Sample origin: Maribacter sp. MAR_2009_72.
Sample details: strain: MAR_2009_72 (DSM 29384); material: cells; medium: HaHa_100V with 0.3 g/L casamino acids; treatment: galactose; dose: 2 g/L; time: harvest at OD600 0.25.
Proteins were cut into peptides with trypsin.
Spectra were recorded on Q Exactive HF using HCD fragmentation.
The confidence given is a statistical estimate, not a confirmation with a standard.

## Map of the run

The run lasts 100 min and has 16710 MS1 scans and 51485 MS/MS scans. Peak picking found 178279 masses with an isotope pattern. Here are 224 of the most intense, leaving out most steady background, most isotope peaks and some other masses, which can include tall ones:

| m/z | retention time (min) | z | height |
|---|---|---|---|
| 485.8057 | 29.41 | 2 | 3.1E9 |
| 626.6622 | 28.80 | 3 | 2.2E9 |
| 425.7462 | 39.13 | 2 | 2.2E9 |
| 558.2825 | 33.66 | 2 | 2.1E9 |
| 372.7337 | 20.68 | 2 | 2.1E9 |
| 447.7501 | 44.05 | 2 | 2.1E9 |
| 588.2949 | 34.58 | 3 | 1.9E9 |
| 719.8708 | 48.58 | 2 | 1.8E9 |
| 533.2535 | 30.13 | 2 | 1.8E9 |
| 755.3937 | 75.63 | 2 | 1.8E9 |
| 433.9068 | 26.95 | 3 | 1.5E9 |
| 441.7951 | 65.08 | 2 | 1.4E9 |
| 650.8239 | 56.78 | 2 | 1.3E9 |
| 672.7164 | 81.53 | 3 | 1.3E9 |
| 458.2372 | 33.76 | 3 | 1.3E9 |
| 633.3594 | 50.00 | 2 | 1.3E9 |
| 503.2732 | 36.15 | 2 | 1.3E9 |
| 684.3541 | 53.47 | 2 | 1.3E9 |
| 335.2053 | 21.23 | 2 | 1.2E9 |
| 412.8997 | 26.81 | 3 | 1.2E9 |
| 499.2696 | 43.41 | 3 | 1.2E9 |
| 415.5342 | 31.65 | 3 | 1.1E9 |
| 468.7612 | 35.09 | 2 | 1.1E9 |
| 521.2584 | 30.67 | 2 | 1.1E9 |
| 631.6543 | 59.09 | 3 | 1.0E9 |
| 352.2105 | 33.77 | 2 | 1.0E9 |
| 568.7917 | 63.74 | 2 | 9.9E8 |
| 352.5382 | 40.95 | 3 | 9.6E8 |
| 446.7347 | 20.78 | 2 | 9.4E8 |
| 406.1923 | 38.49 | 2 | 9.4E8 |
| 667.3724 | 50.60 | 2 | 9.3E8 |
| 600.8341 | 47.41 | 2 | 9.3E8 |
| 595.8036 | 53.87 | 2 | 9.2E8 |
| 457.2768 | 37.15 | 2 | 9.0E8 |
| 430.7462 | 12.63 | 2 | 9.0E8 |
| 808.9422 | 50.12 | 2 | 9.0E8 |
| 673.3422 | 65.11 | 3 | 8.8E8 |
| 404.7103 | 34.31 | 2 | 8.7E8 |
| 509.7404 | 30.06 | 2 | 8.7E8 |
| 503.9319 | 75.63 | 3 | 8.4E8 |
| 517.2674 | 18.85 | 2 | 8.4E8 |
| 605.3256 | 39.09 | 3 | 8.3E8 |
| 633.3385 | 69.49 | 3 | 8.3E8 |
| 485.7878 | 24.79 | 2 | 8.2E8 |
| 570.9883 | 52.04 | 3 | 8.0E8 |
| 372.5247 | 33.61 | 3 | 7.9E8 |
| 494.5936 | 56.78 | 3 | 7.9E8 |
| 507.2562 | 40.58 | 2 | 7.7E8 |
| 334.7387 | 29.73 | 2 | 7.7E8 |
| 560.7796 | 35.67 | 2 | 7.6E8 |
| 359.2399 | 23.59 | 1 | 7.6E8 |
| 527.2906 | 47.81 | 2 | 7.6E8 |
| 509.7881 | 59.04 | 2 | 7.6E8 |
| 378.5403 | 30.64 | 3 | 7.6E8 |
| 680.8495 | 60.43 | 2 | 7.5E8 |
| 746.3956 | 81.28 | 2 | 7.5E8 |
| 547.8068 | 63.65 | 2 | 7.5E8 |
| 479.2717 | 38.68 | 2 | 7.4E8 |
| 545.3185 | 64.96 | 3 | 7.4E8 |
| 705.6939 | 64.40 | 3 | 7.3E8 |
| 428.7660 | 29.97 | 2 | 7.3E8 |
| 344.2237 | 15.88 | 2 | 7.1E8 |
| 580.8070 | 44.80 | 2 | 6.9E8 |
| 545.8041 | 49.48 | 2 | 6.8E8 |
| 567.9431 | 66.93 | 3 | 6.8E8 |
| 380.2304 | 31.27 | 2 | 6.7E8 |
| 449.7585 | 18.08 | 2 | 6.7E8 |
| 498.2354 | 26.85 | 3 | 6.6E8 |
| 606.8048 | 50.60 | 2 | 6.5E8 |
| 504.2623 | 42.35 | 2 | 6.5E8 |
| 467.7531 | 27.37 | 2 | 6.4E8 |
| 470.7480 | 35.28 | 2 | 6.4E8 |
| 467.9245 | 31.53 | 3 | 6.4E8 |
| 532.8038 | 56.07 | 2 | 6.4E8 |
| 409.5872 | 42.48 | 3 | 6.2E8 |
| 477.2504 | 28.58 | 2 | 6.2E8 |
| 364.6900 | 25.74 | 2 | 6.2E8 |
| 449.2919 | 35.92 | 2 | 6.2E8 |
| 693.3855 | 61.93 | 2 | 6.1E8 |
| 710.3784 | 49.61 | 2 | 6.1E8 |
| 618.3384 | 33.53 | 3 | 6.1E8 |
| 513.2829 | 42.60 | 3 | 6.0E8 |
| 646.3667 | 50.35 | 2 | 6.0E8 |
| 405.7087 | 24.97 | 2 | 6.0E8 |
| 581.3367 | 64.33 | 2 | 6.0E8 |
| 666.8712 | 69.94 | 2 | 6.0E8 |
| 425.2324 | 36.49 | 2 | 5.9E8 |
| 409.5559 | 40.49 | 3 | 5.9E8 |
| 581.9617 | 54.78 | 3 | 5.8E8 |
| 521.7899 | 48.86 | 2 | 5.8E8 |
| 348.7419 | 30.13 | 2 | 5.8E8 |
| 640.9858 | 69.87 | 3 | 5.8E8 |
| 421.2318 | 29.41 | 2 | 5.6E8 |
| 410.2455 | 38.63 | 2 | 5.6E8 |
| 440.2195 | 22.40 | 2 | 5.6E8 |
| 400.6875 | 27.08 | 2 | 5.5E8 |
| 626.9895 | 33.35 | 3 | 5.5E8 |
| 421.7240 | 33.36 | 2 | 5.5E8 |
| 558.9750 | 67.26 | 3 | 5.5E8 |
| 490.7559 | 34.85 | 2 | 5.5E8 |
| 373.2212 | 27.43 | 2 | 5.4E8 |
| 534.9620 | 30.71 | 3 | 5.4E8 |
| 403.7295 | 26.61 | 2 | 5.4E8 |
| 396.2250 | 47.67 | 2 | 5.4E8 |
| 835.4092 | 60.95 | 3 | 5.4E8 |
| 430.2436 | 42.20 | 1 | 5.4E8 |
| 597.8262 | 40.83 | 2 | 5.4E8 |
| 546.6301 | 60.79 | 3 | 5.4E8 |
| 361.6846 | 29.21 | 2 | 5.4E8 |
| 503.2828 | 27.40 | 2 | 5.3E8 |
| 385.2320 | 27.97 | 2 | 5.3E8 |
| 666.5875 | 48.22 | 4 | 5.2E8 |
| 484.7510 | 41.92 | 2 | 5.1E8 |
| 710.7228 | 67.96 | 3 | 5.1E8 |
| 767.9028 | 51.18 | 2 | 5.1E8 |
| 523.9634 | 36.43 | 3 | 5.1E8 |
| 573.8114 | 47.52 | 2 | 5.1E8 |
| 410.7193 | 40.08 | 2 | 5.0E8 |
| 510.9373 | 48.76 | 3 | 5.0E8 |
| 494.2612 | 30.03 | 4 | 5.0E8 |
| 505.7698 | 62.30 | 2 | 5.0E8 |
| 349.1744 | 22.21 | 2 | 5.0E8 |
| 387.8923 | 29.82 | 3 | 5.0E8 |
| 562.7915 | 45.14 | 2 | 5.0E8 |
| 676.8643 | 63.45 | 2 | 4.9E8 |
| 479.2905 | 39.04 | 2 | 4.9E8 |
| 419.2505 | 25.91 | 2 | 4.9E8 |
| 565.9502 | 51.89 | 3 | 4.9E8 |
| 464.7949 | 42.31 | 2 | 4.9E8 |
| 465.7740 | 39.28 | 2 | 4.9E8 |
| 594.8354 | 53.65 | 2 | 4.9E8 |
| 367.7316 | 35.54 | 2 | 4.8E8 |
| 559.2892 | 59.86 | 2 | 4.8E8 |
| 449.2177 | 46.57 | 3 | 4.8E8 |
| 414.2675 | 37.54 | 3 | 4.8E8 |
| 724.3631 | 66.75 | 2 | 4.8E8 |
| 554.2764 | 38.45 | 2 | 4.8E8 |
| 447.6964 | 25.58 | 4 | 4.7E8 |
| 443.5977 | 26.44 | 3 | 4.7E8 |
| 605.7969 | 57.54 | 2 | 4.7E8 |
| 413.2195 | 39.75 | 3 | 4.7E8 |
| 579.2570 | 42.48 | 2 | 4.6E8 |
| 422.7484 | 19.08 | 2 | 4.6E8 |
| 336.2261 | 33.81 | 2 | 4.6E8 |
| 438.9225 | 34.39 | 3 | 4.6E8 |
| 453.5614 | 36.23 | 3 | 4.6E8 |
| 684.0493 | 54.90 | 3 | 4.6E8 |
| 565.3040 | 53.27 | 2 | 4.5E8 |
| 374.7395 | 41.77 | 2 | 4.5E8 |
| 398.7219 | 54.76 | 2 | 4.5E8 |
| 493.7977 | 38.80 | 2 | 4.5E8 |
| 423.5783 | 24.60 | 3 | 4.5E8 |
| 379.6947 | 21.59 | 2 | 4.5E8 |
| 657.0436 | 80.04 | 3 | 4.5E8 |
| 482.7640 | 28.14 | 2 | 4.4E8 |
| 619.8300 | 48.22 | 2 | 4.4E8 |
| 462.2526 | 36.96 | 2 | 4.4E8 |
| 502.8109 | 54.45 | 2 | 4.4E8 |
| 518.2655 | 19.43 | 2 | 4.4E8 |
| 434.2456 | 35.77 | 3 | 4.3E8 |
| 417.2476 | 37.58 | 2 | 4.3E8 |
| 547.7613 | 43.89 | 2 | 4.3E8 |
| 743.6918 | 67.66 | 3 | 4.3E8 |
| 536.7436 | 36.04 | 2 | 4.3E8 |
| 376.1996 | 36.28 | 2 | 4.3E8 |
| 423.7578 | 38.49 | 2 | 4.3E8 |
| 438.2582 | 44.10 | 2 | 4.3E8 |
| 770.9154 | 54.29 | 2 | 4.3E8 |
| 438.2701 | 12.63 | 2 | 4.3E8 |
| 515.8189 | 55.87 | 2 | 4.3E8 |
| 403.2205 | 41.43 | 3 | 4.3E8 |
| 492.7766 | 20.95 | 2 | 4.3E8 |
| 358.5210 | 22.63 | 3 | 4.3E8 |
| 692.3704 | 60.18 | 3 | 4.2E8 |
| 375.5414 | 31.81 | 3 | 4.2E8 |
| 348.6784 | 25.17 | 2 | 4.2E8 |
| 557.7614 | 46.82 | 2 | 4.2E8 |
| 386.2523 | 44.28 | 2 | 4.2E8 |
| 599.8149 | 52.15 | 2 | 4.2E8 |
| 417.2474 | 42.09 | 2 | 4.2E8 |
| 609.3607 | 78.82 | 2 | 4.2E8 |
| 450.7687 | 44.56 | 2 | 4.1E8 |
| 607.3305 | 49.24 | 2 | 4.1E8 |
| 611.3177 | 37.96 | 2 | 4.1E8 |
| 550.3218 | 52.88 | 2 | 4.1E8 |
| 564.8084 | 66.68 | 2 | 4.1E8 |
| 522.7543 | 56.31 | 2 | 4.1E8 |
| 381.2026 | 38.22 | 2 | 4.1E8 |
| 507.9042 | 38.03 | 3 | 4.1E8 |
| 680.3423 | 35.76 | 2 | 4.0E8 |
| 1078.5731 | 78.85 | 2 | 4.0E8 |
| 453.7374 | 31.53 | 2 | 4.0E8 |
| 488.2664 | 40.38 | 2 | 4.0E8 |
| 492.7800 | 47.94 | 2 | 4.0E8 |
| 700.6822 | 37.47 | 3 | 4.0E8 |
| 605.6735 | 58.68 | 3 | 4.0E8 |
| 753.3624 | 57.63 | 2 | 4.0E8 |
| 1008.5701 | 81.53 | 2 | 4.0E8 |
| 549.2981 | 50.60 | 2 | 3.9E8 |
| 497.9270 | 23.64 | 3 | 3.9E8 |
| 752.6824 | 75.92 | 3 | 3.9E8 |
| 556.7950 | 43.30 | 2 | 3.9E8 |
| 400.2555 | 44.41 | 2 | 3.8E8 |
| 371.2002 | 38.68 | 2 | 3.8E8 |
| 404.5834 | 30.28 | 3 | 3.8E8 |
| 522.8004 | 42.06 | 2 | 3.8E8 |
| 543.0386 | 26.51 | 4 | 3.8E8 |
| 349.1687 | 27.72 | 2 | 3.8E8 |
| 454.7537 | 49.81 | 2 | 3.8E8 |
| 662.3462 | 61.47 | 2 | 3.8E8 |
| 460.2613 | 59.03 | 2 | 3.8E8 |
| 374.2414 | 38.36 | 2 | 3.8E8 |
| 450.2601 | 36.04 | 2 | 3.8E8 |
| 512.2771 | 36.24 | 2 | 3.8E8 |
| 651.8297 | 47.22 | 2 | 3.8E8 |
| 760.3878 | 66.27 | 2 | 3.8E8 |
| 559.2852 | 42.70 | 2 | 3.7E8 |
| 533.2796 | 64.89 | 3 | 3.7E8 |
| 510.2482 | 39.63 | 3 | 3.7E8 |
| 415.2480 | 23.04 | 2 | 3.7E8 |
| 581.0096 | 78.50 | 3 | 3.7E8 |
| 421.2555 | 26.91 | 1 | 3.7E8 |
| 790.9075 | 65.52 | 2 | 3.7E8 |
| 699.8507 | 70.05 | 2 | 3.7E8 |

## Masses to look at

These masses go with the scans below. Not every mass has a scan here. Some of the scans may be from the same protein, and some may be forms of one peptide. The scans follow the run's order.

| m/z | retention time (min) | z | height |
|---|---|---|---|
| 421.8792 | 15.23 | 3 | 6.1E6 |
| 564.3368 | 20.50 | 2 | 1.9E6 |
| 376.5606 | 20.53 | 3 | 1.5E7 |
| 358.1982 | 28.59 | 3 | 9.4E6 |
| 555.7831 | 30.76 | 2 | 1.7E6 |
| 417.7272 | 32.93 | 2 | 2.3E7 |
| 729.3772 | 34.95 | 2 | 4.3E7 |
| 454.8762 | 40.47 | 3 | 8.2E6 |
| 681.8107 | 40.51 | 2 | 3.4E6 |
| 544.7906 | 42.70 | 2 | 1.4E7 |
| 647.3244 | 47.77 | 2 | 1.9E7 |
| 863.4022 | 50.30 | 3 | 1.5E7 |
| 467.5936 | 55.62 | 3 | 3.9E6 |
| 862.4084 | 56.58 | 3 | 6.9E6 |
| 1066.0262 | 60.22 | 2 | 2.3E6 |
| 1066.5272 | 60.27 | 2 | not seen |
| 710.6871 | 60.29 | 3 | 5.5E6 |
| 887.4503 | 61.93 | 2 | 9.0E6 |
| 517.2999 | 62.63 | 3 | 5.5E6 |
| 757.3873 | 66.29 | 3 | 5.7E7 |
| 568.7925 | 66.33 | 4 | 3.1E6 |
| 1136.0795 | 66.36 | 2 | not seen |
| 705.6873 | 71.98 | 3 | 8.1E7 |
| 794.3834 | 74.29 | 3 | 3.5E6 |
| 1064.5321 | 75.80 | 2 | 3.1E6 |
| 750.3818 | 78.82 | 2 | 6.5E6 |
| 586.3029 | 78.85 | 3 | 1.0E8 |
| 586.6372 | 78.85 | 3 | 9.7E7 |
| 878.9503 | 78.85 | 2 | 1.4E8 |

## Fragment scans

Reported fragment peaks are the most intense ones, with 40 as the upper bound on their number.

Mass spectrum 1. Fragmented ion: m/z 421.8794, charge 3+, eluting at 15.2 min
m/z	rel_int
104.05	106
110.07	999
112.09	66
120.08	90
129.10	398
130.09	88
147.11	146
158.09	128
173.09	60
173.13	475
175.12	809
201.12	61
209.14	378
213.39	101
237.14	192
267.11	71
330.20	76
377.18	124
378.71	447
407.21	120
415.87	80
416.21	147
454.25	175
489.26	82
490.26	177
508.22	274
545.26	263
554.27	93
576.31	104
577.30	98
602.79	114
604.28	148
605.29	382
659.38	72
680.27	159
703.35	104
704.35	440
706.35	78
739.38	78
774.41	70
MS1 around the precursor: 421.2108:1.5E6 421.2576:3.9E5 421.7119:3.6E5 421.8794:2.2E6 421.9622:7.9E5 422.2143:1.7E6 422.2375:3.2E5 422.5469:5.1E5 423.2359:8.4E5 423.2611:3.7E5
Suggested sequence: RRGTIGDMSDR
Confidence: firm, 99%
Lower-ranked matches: none
Fragment annotation: 175.12 [y1], 377.18 [y3], 508.22 [y4], 680.27 [y6], 554.27 [y10 2+], 378.71 [b7 2+], 545.26 [b10 2+], 158.09 [y1-NH3], 454.25 [b4-NH3], 739.38 [b7-NH3], 415.87 [p-H2O 3+], 416.21 [p-NH3 3+], 104.05 [imm. M], 112.09 [imm. R-NH3]

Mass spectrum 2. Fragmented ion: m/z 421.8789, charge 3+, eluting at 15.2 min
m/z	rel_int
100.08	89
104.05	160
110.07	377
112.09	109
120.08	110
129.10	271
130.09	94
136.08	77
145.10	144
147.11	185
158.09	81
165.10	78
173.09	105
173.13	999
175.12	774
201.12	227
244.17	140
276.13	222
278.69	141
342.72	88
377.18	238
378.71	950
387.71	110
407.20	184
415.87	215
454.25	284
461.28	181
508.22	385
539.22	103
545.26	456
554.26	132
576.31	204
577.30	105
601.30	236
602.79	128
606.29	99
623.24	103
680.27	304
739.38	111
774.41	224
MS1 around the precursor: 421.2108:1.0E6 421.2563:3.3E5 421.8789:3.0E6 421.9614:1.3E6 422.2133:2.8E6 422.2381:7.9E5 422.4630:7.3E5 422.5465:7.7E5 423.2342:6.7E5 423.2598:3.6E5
Same precursor as scan 1 and at about the same time. Recurring here: that scan's b7 2+, b10 2+, y1, y3, y4, y6 and y10 2+.
Suggested sequence: RRGTIGDMSDR
Confidence: firm, 99%
Lower-ranked matches: none
Fragment annotation: 175.12 [y1], 377.18 [y3], 508.22 [y4], 623.24 [y5], 680.27 [y6], 554.26 [y10 2+], 378.71 [b7 2+], 545.26 [b10 2+], 158.09 [y1-NH3], 454.25 [b4-NH3], 739.38 [b7-NH3], 415.87 [p-H2O 3+], 104.05 [imm. M], 112.09 [imm. R-NH3]

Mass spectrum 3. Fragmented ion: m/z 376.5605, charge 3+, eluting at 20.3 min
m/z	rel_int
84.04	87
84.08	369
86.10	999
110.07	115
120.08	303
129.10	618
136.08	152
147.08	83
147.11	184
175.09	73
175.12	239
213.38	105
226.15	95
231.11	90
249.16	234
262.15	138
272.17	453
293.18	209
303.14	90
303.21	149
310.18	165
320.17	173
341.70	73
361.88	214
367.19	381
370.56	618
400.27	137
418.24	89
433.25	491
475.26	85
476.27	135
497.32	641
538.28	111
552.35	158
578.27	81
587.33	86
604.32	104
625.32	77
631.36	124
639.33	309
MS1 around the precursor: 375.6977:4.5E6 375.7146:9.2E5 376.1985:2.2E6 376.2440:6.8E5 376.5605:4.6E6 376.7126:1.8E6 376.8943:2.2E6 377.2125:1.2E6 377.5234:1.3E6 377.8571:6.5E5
Suggested sequence: YRIPTPKPR
Confidence: firm, 99%
Lower-ranked matches: none
Fragment annotation: 175.12 [y1], 272.17 [y2], 400.27 [y3], 497.32 [y4], 249.16 [y4 2+], 320.17 [b2], 433.25 [b3], 631.36 [b5], 303.14 [b2-NH3], 370.56 [p-H2O 3+], 226.15 [internal PK], 84.08 [imm. K-NH3], 86.10 [imm. L/I], 136.08 [imm. Y]

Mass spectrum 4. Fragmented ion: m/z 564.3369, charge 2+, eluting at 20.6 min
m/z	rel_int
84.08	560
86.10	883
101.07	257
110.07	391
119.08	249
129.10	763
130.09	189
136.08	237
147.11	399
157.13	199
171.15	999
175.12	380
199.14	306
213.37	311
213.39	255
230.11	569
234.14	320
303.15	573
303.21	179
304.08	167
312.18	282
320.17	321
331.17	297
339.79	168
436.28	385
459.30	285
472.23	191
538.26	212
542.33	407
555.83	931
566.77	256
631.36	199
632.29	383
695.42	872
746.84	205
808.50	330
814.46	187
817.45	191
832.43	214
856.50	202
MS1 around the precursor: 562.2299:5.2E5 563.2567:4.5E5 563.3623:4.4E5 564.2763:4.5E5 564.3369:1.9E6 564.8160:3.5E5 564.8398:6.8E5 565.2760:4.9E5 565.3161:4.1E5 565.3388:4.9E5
Suggested sequence: YRIPTPKPR
Confidence: firm, 99%
Lower-ranked matches: none
Fragment annotation: 175.12 [y1], 695.42 [y6], 808.50 [y7], 320.17 [b2], 856.50 [b7], 303.15 [b2-NH3], 555.83 [p-NH3 2+], 84.08 [imm. K-NH3], 86.10 [imm. L/I], 136.08 [imm. Y]

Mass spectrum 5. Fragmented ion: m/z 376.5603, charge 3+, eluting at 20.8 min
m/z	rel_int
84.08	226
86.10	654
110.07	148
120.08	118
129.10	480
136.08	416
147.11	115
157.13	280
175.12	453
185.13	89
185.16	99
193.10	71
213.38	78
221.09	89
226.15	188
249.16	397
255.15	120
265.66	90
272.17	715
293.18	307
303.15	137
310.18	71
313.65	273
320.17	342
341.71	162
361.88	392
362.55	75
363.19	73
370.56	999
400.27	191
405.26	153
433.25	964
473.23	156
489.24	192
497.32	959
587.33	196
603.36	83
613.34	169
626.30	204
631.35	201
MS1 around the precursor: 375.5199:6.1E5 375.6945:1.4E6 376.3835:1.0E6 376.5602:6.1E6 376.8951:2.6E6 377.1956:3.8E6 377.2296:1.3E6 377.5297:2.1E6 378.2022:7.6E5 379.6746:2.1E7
Same precursor as scan 3. Shared peaks include scan 3's b2, b3, b5, y1, y2, y3, y4 and y4 2+.
Suggested sequence: YRIPTPKPR
Confidence: firm, 99%
Lower-ranked matches: none
Fragment annotation: 175.12 [y1], 272.17 [y2], 400.27 [y3], 497.32 [y4], 249.16 [y4 2+], 320.17 [b2], 433.25 [b3], 265.66 [b4 2+], 631.35 [b5], 255.15 [y2-NH3], 303.15 [b2-NH3], 613.34 [b5-H2O], 405.26 [a3], 603.36 [a5], 370.56 [p-H2O 3+], 226.15 [internal PK], 84.08 [imm. K-NH3], 86.10 [imm. L/I], 136.08 [imm. Y]

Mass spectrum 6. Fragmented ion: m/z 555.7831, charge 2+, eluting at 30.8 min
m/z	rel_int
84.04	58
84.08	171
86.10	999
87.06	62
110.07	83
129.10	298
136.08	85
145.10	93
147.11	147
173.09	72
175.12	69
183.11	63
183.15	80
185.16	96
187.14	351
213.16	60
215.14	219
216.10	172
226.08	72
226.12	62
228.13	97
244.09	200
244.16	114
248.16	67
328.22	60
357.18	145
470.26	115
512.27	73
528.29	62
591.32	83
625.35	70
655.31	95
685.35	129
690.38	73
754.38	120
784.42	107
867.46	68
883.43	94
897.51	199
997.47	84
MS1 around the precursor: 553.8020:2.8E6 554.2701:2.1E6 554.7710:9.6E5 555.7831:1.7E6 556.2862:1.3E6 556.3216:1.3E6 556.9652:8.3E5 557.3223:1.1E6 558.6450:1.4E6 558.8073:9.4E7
Suggested sequence: INEELTYTK
Confidence: good, 90%
Lower-ranked matches: none
Fragment annotation: 147.11 [y1], 248.16 [y2], 512.27 [y4], 625.35 [y5], 883.43 [y7], 997.47 [y8], 228.13 [b2], 357.18 [b3], 129.10 [y1-H2O], 84.04 [imm. E-H2O], 84.08 [imm. K-NH3], 86.10 [imm. L/I], 87.06 [imm. N], 136.08 [imm. Y]
Another precursor seems to contribute: TILVSQPEPK, charge 2, m/z 556.32; its peaks: 215.14 [b2], 244.16 [y2], 328.22 [b3], 470.26 [y4], 685.35 [y6], 784.42 [y7], 897.51 [y8]

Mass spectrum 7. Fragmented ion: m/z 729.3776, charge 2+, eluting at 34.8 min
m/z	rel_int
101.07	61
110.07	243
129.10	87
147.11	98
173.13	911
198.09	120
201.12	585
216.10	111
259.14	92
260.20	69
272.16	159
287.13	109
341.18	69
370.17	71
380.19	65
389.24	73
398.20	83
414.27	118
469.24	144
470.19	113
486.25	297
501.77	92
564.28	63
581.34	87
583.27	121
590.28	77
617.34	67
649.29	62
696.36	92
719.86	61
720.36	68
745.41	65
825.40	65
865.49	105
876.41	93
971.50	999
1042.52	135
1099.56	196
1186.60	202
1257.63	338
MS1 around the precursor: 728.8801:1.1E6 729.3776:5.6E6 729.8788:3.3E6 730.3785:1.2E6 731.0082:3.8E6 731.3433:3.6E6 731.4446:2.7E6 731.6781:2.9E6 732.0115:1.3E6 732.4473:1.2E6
Suggested sequence: TVASGAPEQDIIEK
Confidence: firm, 98%
Lower-ranked matches: none
Fragment annotation: 147.11 [y1], 389.24 [y3], 617.34 [y5], 745.41 [y6], 971.50 [y8], 486.25 [y8 2+], 1099.56 [y10], 1186.60 [y11], 1257.63 [y12], 201.12 [b2], 272.16 [b3], 129.10 [y1-H2O], 341.18 [b4-H2O], 398.20 [b5-H2O], 469.24 [b6-H2O], 173.13 [a2], 720.36 [p-H2O 2+], 198.09 [internal ASG-H2O], 216.10 [internal ASG], 287.13 [internal ASGA], 470.19 [internal PEQD], 583.27 [internal PEQDI], 696.36 [internal PEQDII], 101.07 [imm. Q]

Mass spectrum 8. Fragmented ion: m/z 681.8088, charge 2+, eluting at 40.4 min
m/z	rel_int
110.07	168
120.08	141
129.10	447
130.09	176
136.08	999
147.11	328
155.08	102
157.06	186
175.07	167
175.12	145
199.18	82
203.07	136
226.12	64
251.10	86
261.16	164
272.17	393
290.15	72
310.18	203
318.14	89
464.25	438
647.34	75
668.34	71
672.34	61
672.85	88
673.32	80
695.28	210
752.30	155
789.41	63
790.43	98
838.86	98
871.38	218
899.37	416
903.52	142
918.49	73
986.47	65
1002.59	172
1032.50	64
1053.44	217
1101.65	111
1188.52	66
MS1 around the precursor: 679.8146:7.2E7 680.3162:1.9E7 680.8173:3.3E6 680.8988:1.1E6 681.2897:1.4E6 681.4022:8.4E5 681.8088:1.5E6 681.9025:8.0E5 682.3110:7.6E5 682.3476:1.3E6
Suggested sequence: RMEYDGFPGYK
Confidence: firm, 99%
Lower-ranked matches: none
Fragment annotation: 147.11 [y1], 310.18 [y2], 464.25 [y4], 668.34 [y6], 695.28 [b5], 752.30 [b6], 899.37 [b7], 1053.44 [b9], 129.10 [y1-H2O], 130.09 [y1-NH3], 871.38 [a7], 155.08 [internal PG], 318.14 [internal PGY], 120.08 [imm. F], 136.08 [imm. Y]

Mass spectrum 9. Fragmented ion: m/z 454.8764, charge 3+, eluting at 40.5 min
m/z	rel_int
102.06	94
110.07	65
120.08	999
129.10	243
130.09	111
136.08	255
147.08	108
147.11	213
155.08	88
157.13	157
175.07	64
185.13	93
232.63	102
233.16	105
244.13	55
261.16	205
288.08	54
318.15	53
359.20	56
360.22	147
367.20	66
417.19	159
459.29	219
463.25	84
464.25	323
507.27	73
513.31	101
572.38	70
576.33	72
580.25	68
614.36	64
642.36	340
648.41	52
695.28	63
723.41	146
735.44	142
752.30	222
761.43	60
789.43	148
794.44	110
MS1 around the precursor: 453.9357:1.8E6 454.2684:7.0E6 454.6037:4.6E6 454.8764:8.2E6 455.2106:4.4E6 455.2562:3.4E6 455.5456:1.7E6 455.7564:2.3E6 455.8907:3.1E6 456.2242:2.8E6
The same neutral mass as scan 8, in a different charge state and at about the same time. The peaks in common include that scan's b5, b6, y1 and y4.
Suggested sequence: RMEYDGFPGYK
Confidence: firm, 99%
Lower-ranked matches: none
Fragment annotation: 147.11 [y1], 367.20 [y3], 464.25 [y4], 232.63 [y4 2+], 417.19 [b3], 580.25 [b4], 695.28 [b5], 752.30 [b6], 129.10 [y1-H2O], 130.09 [y1-NH3], 147.08 [y2-NH3 2+], 155.08 [internal PG], 318.15 [internal PGY], 102.06 [imm. E], 120.08 [imm. F], 136.08 [imm. Y]

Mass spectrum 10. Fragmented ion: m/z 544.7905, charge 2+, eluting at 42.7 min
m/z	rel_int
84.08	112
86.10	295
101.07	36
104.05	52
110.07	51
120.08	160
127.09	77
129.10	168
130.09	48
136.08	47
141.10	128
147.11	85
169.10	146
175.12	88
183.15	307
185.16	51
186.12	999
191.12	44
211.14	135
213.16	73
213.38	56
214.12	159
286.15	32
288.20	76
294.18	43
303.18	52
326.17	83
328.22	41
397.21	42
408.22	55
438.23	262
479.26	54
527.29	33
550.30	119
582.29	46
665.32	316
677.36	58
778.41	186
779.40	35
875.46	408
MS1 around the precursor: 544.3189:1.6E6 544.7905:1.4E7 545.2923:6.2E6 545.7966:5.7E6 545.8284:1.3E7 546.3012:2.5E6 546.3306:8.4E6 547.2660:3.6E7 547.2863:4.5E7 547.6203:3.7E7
Suggested sequence: NVPLDAANFK
Confidence: firm, 99%
Lower-ranked matches: none
Fragment annotation: 147.11 [y1], 294.18 [y2], 408.22 [y3], 479.26 [y4], 550.30 [y5], 665.32 [y6], 778.41 [y7], 875.46 [y8], 438.23 [y8 2+], 214.12 [b2], 129.10 [y1-H2O], 130.09 [y1-NH3], 186.12 [a2], 183.15 [internal PL-CO], 211.14 [internal PL], 326.17 [internal PLD], 397.21 [internal PLDA], 582.29 [internal PLDAAN], 84.08 [imm. K-NH3], 86.10 [imm. L/I], 120.08 [imm. F]

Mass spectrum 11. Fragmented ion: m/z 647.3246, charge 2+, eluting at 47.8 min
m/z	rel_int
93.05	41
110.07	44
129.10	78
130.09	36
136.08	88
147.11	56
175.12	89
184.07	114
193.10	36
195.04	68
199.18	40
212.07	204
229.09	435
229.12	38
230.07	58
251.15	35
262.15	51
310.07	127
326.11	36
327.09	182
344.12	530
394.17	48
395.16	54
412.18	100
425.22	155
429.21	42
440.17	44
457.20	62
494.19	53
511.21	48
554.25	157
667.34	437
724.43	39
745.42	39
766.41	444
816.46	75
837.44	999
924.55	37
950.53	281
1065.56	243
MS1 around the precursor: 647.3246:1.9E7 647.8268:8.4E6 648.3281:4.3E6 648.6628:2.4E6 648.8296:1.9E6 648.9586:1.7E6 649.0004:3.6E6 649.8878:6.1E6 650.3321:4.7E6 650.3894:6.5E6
Suggested sequence: NNDIAVLEYSR
Confidence: firm, 99%
Lower-ranked matches: none
Fragment annotation: 175.12 [y1], 262.15 [y2], 425.22 [y3], 554.25 [y4], 667.34 [y5], 766.41 [y6], 837.44 [y7], 950.53 [y8], 1065.56 [y9], 229.09 [b2], 344.12 [b3], 457.20 [b4], 212.07 [b2-NH3], 326.11 [b3-H2O], 327.09 [b3-NH3], 440.17 [b4-NH3], 511.21 [b5-NH3], 429.21 [a4], 229.12 [internal DI], 230.07 [internal ND], 136.08 [imm. Y]

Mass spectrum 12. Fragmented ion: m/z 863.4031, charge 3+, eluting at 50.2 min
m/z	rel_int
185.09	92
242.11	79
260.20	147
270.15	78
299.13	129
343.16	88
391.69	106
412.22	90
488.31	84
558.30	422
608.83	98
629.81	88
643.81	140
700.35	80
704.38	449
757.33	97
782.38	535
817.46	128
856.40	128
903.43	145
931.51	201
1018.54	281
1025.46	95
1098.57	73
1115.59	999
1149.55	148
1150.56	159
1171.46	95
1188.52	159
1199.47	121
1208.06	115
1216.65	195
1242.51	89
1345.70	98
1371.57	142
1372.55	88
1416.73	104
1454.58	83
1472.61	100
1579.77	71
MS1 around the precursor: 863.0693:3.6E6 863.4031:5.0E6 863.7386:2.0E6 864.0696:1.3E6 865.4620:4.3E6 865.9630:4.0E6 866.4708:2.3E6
Suggested sequence: ATSTM[Oxidation]EFSHYAETPSNISEEVIK via the M+1 peak
Confidence: firm, 99%
Lower-ranked matches: none
Fragment annotation: 260.20 [y2], 488.31 [y4], 704.38 [y6], 817.46 [y7], 931.51 [y8], 1018.54 [y9], 1115.59 [y10], 558.30 [y10 2+], 1216.65 [y11], 608.83 [y11 2+], 1345.70 [y12], 1416.73 [y13], 1579.77 [y14], 1208.06 [y21 2+], 1171.46 [b10], 1242.51 [b11], 1371.57 [b12], 1472.61 [b13], 1098.57 [y10-NH3], 700.35 [y13-NH3 2+], 242.11 [b3-H2O], 343.16 [b4-H2O], 1454.58 [b13-H2O], 185.09 [internal PS], 299.13 [internal PSN], 412.22 [internal PSNI]

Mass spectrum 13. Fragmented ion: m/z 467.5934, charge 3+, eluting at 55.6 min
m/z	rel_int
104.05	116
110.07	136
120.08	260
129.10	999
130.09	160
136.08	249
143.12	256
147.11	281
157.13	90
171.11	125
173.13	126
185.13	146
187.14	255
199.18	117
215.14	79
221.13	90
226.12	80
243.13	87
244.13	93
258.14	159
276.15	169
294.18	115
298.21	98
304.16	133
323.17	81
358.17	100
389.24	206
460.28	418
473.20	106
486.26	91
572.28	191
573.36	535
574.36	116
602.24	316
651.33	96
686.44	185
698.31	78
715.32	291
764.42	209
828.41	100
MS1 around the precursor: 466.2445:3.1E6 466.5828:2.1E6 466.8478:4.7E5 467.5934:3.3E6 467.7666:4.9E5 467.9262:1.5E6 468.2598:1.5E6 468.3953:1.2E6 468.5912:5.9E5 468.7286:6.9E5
Suggested sequence: DNKDEIILALEK
Confidence: firm, 98%
Lower-ranked matches: none
Fragment annotation: 147.11 [y1], 276.15 [y2], 389.24 [y3], 460.28 [y4], 573.36 [y5], 686.44 [y6], 473.20 [b4], 602.24 [b5], 715.32 [b6], 828.41 [b7], 129.10 [y1-H2O], 130.09 [y1-NH3], 258.14 [y2-H2O], 698.31 [b6-NH3], 157.13 [internal LA-CO], 185.13 [internal LA], 215.14 [internal EI-CO], 243.13 [internal EI], 244.13 [internal KD], 298.21 [internal ILA], 486.26 [internal KDEI]

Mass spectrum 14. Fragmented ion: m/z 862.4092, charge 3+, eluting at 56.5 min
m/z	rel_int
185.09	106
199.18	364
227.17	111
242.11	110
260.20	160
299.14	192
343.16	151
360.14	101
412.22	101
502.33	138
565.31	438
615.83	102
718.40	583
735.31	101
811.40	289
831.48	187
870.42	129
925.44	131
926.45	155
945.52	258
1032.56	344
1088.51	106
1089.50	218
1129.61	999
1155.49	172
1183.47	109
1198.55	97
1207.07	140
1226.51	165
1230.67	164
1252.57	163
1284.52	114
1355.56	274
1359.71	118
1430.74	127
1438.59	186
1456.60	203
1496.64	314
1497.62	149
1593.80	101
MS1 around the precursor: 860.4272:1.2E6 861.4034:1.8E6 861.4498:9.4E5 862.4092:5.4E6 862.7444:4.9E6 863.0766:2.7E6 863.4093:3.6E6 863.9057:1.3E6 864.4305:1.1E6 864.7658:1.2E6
Suggested sequence: ATSTMEFSHYAETPSNISEE[Methyl]VIK
Confidence: fair, 80%
Lower-ranked matches: ATSTMEFSHYAETPSNISE[Methyl]EVIK [speculative, 5%]
Fragment annotation (best match): 260.20 [y2], 502.33 [y4], 718.40 [y6], 831.48 [y7], 945.52 [y8], 1032.56 [y9], 1129.61 [y10], 565.31 [y10 2+], 615.83 [y11 2+], 1359.71 [y12], 1430.74 [y13], 1593.80 [y14], 1207.07 [y21 2+], 1155.49 [b10], 1226.51 [b11], 1355.56 [b12], 1456.60 [b13], 1198.55 [y21-NH3 2+], 242.11 [b3-H2O], 343.16 [b4-H2O], 1438.59 [b13-H2O], 185.09 [internal PS], 299.14 [internal PSN], 360.14 [internal SEE[Methyl]], 412.22 [internal PSNI]

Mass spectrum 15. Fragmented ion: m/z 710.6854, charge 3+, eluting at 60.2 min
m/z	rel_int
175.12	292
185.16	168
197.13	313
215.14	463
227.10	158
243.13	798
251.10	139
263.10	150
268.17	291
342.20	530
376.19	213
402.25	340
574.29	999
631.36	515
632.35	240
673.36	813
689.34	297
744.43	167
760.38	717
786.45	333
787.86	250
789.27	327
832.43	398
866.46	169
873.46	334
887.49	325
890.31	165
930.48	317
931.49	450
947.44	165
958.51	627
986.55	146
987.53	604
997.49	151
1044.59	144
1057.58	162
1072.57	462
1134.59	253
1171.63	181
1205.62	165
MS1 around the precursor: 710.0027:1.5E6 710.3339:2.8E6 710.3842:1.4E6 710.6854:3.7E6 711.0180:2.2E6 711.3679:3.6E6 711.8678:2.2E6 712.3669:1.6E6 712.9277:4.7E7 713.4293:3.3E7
Suggested sequence: LEVITPEENM[Oxidation]GDIVGDLNR
Confidence: tentative, 50%
Lower-ranked matches: IEVITPEENM[Oxidation]GDIVGDLNR [tentative, 50%]
Fragment annotation (best match): 175.12 [y1], 402.25 [y3], 574.29 [y5], 673.36 [y6], 786.45 [y7], 787.86 [y14 2+], 243.13 [b2], 342.20 [b3], 215.14 [a2]

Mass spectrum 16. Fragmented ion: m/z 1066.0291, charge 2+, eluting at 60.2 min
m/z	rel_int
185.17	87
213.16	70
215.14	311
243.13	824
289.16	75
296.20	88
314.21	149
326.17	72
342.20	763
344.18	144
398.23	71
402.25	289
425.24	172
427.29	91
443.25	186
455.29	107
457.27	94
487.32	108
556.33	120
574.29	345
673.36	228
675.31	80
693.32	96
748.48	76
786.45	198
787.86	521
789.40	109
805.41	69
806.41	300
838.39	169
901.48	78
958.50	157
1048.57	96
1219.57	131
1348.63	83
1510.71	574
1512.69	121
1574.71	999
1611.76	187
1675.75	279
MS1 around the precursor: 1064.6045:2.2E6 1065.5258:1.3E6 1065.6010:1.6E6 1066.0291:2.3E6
Suggested sequence: LEVITPEENM[Oxidation]GDIVGDLNR via the M+1 peak
Confidence: tentative, 50%
Lower-ranked matches: IEVITPEENM[Oxidation]GDIVGDLNR via the M+1 peak [tentative, 50%]
Fragment annotation (best match): 289.16 [y2], 402.25 [y3], 574.29 [y5], 673.36 [y6], 786.45 [y7], 958.50 [y9], 1219.57 [y11], 1348.63 [y12], 1574.71 [y14], 787.86 [y14 2+], 1675.75 [y15], 838.39 [y15 2+], 243.13 [b2], 342.20 [b3], 455.29 [b4], 556.33 [b5], 1510.71 [y14-CH4SO], 1611.76 [y15-CH4SO], 215.14 [a2], 314.21 [a3], 427.29 [a4], 185.17 [internal VI-CO], 213.16 [internal VI], 443.25 [internal EVIT]

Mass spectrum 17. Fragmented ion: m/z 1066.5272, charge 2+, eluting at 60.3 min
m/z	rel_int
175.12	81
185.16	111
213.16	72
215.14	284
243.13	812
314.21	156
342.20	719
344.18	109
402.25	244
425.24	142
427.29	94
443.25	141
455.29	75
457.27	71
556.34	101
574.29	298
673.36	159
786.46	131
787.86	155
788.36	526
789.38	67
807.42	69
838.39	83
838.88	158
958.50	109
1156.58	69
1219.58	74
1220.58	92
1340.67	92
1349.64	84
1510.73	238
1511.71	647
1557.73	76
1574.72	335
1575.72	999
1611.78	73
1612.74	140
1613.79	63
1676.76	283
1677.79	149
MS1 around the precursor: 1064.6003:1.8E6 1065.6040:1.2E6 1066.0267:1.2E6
Suggested sequence: LEVITPEENM[Oxidation]GDIVGDLNR via the M+2 peak
Confidence: tentative, 45%
Lower-ranked matches: IEVITPEENM[Oxidation]GDIVGDLNR via the M+2 peak [tentative, 45%]; LEVITPEEN[Deamidated]M[Oxidation]GDIVGDLNR via the M+1 peak [speculative, 5%]
Fragment annotation (best match): 175.12 [y1], 402.25 [y3], 574.29 [y5], 673.36 [y6], 786.46 [y7], 958.50 [y9], 1219.58 [y11], 1574.72 [y14], 787.86 [y14 2+], 838.39 [y15 2+], 243.13 [b2], 342.20 [b3], 455.29 [b4], 556.34 [b5], 1613.79 [b15], 1510.73 [y14-CH4SO], 1611.78 [y15-CH4SO], 215.14 [a2], 314.21 [a3], 427.29 [a4], 185.16 [internal VI-CO], 213.16 [internal VI], 443.25 [internal EVIT], 1220.58 [y11 M+1], 1575.72 [y14 M+1]

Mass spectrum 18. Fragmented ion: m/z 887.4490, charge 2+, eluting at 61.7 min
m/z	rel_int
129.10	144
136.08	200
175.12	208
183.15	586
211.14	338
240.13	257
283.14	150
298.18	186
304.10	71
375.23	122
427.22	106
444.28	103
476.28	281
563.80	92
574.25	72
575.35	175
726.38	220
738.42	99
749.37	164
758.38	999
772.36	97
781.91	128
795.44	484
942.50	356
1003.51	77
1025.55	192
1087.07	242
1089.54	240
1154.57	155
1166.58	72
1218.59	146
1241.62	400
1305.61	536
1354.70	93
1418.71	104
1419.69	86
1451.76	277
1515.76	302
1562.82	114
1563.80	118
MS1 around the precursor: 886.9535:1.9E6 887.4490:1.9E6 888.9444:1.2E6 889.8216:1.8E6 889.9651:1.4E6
Suggested sequence: GTVPLSEM[Oxidation]FGYVTSLR via the M+1 peak
Confidence: firm, 99%
Lower-ranked matches: none
Fragment annotation: 175.12 [y1], 375.23 [y3], 476.28 [y4], 575.35 [y5], 738.42 [y6], 795.44 [y7], 942.50 [y8], 1089.54 [y9], 1218.59 [y10], 1305.61 [y11], 1418.71 [y12], 1515.76 [y13], 758.38 [y13 2+], 1025.55 [y9-CH4SO], 1241.62 [y11-CH4SO], 1354.70 [y12-CH4SO], 1451.76 [y13-CH4SO], 726.38 [y13-CH4SO 2+], 749.37 [y13-H2O 2+], 240.13 [b3-H2O], 183.15 [internal PL-CO], 211.14 [internal PL], 298.18 [internal TVP], 427.22 [internal PLSE], 574.25 [internal PLSEM[Oxidation]], 136.08 [imm. Y]

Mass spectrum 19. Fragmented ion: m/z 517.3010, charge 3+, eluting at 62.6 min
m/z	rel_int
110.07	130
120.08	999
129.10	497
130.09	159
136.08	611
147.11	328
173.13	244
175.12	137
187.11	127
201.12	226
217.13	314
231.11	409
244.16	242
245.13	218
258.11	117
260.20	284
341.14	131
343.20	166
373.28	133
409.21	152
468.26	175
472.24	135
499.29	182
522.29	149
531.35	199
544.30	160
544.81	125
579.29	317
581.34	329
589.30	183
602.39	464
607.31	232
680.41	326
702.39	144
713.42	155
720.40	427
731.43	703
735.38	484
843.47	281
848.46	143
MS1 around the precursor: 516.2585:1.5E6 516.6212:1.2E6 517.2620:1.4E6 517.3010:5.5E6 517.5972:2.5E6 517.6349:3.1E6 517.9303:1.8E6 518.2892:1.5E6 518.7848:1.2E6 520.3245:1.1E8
Suggested sequence: DKLYSLVEASALIK
Confidence: firm, 99%
Lower-ranked matches: none
Fragment annotation: 147.11 [y1], 260.20 [y2], 373.28 [y3], 531.35 [y5], 602.39 [y6], 731.43 [y7], 607.31 [b5], 720.40 [b6], 702.39 [b13 2+], 129.10 [y1-H2O], 130.09 [y1-NH3], 713.42 [y7-H2O], 589.30 [b5-H2O], 343.20 [internal ASAL], 136.08 [imm. Y]
Another precursor seems to contribute: EFADPFYVISHPK, charge 3, m/z 517.26; its peaks: 244.16 [y2], 468.26 [y4], 581.34 [y5], 680.41 [y6], 843.47 [y7]

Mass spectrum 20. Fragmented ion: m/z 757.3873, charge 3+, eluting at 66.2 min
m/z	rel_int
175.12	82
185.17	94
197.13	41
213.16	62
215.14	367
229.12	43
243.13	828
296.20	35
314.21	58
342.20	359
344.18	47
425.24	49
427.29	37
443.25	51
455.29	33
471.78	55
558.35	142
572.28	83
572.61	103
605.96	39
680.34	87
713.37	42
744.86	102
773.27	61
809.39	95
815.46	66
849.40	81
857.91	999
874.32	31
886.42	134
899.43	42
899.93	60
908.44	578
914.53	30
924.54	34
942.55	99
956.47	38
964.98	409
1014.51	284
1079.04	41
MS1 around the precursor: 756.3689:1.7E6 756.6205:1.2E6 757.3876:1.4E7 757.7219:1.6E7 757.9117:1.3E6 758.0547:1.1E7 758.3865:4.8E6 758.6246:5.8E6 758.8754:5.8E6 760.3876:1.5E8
Suggested sequence: LEVITPEENMGDIVGDLNRR
Confidence: tentative, 50%
Lower-ranked matches: IEVITPEENMGDIVGDLNRR [tentative, 50%]
Fragment annotation (best match): 175.12 [y1], 558.35 [y4], 942.55 [y8], 471.78 [y8 2+], 680.34 [y12 2+], 744.86 [y13 2+], 809.39 [y14 2+], 857.91 [y15 2+], 908.44 [y16 2+], 964.98 [y17 2+], 1014.51 [y18 2+], 1079.04 [y19 2+], 243.13 [b2], 342.20 [b3], 455.29 [b4], 713.37 [y6-NH3], 924.54 [y8-H2O], 849.40 [y15-NH3 2+], 899.43 [y16-H2O 2+], 899.93 [y16-NH3 2+], 956.47 [y17-NH3 2+], 215.14 [a2], 314.21 [a3], 427.29 [a4], 185.17 [internal VI-CO], 213.16 [internal VI], 229.12 [internal EV], 443.25 [internal EVIT]

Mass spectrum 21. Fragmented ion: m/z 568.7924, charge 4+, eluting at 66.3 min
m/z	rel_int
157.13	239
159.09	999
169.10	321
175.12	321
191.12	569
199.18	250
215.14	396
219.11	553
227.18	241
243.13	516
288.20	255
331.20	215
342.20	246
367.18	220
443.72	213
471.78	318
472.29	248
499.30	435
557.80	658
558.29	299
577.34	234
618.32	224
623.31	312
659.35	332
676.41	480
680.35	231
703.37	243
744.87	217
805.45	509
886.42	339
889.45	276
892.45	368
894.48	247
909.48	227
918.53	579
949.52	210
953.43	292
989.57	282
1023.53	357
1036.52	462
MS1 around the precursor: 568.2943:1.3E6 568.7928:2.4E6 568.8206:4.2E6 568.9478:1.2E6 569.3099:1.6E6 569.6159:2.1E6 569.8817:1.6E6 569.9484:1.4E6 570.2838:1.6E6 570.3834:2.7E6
Suggested sequence: LEVITPEENMGDIVGDLNRR via the M+2 peak
Confidence: tentative, 45%
Lower-ranked matches: IEVITPEENMGDIVGDLNRR via the M+2 peak [tentative, 45%]
Fragment annotation (best match): 175.12 [y1], 471.78 [y8 2+], 557.80 [y10 2+], 680.35 [y12 2+], 744.87 [y13 2+], 243.13 [b2], 342.20 [b3], 215.14 [a2]

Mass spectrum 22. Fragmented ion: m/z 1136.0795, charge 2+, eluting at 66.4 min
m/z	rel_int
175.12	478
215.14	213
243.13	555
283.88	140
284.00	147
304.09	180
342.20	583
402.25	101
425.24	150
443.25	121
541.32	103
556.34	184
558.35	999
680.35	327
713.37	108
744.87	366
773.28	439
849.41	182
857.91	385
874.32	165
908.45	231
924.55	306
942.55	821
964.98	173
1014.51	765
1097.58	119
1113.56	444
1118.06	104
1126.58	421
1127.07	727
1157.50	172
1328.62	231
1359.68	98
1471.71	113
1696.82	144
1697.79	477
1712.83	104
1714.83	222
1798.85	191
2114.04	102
Suggested sequence: LEVITPEENMGDIVGDLNRR via the M+1 peak
Confidence: tentative, 45%
Lower-ranked matches: IEVITPEENMGDIVGDLNRR via the M+1 peak [tentative, 45%]
Fragment annotation (best match): 175.12 [y1], 558.35 [y4], 942.55 [y8], 1359.68 [y12], 680.35 [y12 2+], 744.87 [y13 2+], 1714.83 [y15], 857.91 [y15 2+], 908.45 [y16 2+], 964.98 [y17 2+], 1014.51 [y18 2+], 243.13 [b2], 342.20 [b3], 556.34 [b5], 1328.62 [b12], 541.32 [y4-NH3], 713.37 [y6-NH3], 1097.58 [y10-NH3], 1471.71 [y13-NH3], 1696.82 [y15-H2O], 1697.79 [y15-NH3], 849.41 [y15-NH3 2+], 1798.85 [y16-NH3], 215.14 [a2], 1126.58 [p-H2O 2+], 1127.07 [p-NH3 2+], 443.25 [internal EVIT]

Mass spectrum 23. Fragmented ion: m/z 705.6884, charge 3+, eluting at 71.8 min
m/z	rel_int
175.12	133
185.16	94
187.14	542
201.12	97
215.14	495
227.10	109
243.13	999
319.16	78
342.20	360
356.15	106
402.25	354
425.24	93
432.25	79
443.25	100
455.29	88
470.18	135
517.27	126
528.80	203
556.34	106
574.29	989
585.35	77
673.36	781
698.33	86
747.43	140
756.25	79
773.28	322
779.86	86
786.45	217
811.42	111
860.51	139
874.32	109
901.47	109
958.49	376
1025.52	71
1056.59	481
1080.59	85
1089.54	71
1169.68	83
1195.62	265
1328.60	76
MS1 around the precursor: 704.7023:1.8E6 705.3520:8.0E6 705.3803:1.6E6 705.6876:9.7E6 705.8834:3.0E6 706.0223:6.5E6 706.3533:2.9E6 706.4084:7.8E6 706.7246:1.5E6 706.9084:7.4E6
Suggested sequence: LEVITPEENMGDIVGDLNR via the M+1 peak
Confidence: tentative, 50%
Lower-ranked matches: IEVITPEENMGDIVGDLNR via the M+1 peak [tentative, 50%]
Fragment annotation (best match): 175.12 [y1], 402.25 [y3], 517.27 [y4], 574.29 [y5], 673.36 [y6], 786.45 [y7], 901.47 [y8], 958.49 [y9], 1089.54 [y10], 779.86 [y14 2+], 243.13 [b2], 342.20 [b3], 455.29 [b4], 556.34 [b5], 1025.52 [b9], 1328.60 [b12], 215.14 [a2], 227.10 [internal PE], 356.15 [internal PEE], 443.25 [internal EVIT]

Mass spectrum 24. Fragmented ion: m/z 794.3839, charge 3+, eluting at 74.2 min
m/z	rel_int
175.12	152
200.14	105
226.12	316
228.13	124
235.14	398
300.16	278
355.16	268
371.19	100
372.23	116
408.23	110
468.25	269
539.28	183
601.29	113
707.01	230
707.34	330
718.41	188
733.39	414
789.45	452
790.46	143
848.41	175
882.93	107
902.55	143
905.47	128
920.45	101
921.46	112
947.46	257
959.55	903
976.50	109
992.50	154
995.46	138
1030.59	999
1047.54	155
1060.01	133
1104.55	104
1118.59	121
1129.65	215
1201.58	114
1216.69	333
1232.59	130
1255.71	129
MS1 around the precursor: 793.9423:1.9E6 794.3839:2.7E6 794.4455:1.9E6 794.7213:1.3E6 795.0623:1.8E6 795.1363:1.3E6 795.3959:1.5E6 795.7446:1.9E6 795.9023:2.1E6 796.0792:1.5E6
Suggested sequence: YVPQELMDTWAAKDPLDNFK
Confidence: good, 90%
Lower-ranked matches: none
Fragment annotation: 408.23 [y3], 733.39 [y6], 848.41 [y7], 976.50 [y8], 1047.54 [y9], 1118.59 [y10], 882.93 [y15 2+], 947.46 [y16 2+], 1060.01 [y18 2+], 707.01 [y18 3+], 235.14 [a2], 355.16 [internal PQE], 371.19 [internal QEL], 468.25 [internal PQEL], 707.34 [y18 3+ M+1]

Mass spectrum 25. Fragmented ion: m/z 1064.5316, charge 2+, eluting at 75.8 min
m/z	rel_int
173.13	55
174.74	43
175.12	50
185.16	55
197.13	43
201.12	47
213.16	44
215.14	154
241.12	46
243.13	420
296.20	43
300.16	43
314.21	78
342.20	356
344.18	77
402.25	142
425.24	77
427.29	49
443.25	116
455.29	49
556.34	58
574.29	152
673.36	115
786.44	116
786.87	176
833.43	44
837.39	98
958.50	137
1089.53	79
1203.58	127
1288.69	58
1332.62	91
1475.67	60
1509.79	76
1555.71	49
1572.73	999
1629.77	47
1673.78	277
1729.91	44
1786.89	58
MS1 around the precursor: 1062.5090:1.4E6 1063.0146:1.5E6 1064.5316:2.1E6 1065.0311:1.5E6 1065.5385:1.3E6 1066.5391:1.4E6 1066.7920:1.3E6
Suggested sequence: LEVITPE[Methyl]ENMGDIVGDLNR
Confidence: tentative, 45%
Lower-ranked matches: IEVITPE[Methyl]ENMGDIVGDLNR [tentative, 45%]
Fragment annotation (best match): 175.12 [y1], 402.25 [y3], 574.29 [y5], 673.36 [y6], 786.44 [y7], 958.50 [y9], 1089.53 [y10], 1203.58 [y11], 1332.62 [y12], 1475.67 [y13], 1572.73 [y14], 786.87 [y14 2+], 1673.78 [y15], 837.39 [y15 2+], 243.13 [b2], 342.20 [b3], 455.29 [b4], 556.34 [b5], 1555.71 [y14-NH3], 215.14 [a2], 314.21 [a3], 427.29 [a4], 185.16 [internal VI-CO], 213.16 [internal VI], 241.12 [internal PE[Methyl]], 443.25 [internal EVIT]

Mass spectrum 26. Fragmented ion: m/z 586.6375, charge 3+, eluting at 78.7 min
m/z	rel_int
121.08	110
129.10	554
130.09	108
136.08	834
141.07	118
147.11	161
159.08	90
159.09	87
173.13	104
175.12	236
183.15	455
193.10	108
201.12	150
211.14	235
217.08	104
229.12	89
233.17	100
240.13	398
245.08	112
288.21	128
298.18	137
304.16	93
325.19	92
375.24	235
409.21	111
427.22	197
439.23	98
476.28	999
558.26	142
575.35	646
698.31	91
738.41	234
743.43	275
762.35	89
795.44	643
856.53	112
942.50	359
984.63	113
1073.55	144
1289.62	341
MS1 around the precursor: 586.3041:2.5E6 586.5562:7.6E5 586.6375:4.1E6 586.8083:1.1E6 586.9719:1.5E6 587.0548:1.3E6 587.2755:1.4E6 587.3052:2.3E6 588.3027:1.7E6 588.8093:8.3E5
Suggested sequence: GTVPLSEMFGYVTSLR via the M+1 peak
Confidence: firm, 99%
Lower-ranked matches: none
Fragment annotation: 175.12 [y1], 288.21 [y2], 375.24 [y3], 476.28 [y4], 575.35 [y5], 738.41 [y6], 795.44 [y7], 942.50 [y8], 1073.55 [y9], 1289.62 [y11], 159.08 [b2], 141.07 [b2-H2O], 240.13 [b3-H2O], 173.13 [internal TV-CO], 183.15 [internal PL-CO], 201.12 [internal TV], 211.14 [internal PL], 217.08 [internal SE], 298.18 [internal TVP], 427.22 [internal PLSE], 558.26 [internal PLSEM], 136.08 [imm. Y]

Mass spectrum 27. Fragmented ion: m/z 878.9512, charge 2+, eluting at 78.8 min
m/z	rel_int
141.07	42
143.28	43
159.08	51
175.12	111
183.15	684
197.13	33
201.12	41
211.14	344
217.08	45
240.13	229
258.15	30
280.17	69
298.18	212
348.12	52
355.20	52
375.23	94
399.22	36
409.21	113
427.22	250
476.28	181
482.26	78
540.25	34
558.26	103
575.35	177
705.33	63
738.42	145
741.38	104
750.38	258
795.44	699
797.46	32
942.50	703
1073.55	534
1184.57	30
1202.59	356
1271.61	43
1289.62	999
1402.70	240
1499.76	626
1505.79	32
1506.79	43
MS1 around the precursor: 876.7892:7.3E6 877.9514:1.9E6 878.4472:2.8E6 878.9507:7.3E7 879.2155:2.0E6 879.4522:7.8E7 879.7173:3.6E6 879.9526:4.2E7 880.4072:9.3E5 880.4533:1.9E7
Suggested sequence: GTVPLSEMFGYVTSLR
Confidence: firm, 99%
Lower-ranked matches: none
Fragment annotation: 175.12 [y1], 375.23 [y3], 476.28 [y4], 575.35 [y5], 738.42 [y6], 795.44 [y7], 942.50 [y8], 1073.55 [y9], 1202.59 [y10], 1289.62 [y11], 1402.70 [y12], 1499.76 [y13], 750.38 [y13 2+], 159.08 [b2], 258.15 [b3], 355.20 [b4], 1184.57 [y10-H2O], 1271.61 [y11-H2O], 741.38 [y13-H2O 2+], 141.07 [b2-H2O], 240.13 [b3-H2O], 183.15 [internal PL-CO], 197.13 [internal VP], 201.12 [internal TV], 211.14 [internal PL], 217.08 [internal SE], 280.17 [internal TVP-H2O], 298.18 [internal TVP], 348.12 [internal SEM], 427.22 [internal PLSE], 558.26 [internal PLSEM], 705.33 [internal PLSEMF]

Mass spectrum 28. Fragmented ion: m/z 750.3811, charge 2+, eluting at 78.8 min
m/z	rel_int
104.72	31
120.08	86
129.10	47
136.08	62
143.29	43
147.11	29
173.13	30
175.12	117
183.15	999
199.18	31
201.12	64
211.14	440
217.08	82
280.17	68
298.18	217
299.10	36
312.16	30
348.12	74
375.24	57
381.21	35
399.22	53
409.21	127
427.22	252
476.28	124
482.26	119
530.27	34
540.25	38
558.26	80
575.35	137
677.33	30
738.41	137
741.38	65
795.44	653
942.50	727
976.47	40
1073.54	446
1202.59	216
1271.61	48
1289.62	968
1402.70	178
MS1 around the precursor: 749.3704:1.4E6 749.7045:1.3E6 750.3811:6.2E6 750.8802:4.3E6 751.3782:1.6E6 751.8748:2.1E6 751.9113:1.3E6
Against scan 27, the neutral mass is about 257.14 Da lighter. The two peak together, so the shorter may have broken off the longer in the ion source. Recurring here: scan 27's y5, y6, y7, y8, y9, y10, y11 and y12.
Suggested sequence: PLSEMFGYVTSLR
Confidence: firm, 99%
Lower-ranked matches: none
Fragment annotation: 175.12 [y1], 375.24 [y3], 476.28 [y4], 575.35 [y5], 738.41 [y6], 795.44 [y7], 942.50 [y8], 1073.54 [y9], 1202.59 [y10], 1289.62 [y11], 1402.70 [y12], 211.14 [b2], 298.18 [b3], 427.22 [b4], 558.26 [b5], 1271.61 [y11-H2O], 280.17 [b3-H2O], 409.21 [b4-H2O], 540.25 [b5-H2O], 183.15 [a2], 399.22 [a4], 530.27 [a5], 741.38 [p-H2O 2+], 173.13 [internal LS-CO], 201.12 [internal LS], 217.08 [internal SE], 348.12 [internal SEM], 120.08 [imm. F], 136.08 [imm. Y]

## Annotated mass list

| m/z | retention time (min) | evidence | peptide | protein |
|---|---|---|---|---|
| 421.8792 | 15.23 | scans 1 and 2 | RRGTIGDMSDR | fusA |
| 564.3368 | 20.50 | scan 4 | YRIPTPKPR | - |
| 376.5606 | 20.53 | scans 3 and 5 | YRIPTPKPR | - |
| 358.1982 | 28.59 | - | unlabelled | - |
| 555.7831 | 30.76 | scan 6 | INEELTYTK | - |
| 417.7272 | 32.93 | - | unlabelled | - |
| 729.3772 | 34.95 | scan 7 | TVASGAPEQDIIEK | - |
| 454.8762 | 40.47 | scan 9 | RMEYDGFPGYK | - |
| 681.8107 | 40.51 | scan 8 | RMEYDGFPGYK | - |
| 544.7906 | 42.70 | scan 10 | NVPLDAANFK | - |
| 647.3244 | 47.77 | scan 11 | NNDIAVLEYSR | - |
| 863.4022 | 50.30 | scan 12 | ATSTM[Oxidation]EFSHYAETPSNISEEVIK via the M+1 peak | fusA |
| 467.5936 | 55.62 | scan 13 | DNKDEIILALEK | - |
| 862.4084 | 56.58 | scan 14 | ATSTMEFSHYAETPSNISEE[Methyl]VIK (site uncertain) | fusA |
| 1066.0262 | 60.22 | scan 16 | LEVITPEENM[Oxidation]GDIVGDLNR via the M+1 peak (I or L uncertain) | fusA |
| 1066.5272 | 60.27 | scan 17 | LEVITPEENM[Oxidation]GDIVGDLNR via the M+2 peak (I or L uncertain) | fusA |
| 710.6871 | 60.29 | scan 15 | LEVITPEENM[Oxidation]GDIVGDLNR (I or L uncertain) | fusA |
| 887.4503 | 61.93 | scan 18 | GTVPLSEM[Oxidation]FGYVTSLR via the M+1 peak | fusA |
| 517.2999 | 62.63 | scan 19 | DKLYSLVEASALIK | - |
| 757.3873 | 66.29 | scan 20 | LEVITPEENMGDIVGDLNRR (I or L uncertain) | fusA |
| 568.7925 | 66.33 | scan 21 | LEVITPEENMGDIVGDLNRR via the M+2 peak (I or L uncertain) | fusA |
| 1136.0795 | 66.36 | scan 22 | LEVITPEENMGDIVGDLNRR via the M+1 peak (I or L uncertain) | fusA |
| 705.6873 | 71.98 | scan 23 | LEVITPEENMGDIVGDLNR via the M+1 peak (I or L uncertain) | fusA |
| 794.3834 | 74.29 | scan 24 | YVPQELMDTWAAKDPLDNFK | - |
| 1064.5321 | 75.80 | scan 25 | LEVITPE[Methyl]ENMGDIVGDLNR (I or L uncertain) | fusA |
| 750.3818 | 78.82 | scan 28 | PLSEMFGYVTSLR | fusA |
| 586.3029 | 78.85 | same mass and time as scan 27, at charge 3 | GTVPLSEMFGYVTSLR | fusA |
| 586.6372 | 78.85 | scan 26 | GTVPLSEMFGYVTSLR via the M+1 peak | fusA |
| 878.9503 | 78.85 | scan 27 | GTVPLSEMFGYVTSLR | fusA |

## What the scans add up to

- Scans 1, 2, 12, 14, 15, 16, 17, 18, 20, 21, 22, 23, 25, 26, 27 and 28: 6 peptides of Elongation factor G (fusA, A0A1H4N8W1, Maribacter dokdonensis). These scans cover residues 622-651, 659-674 and 681-703 of its 710 residues.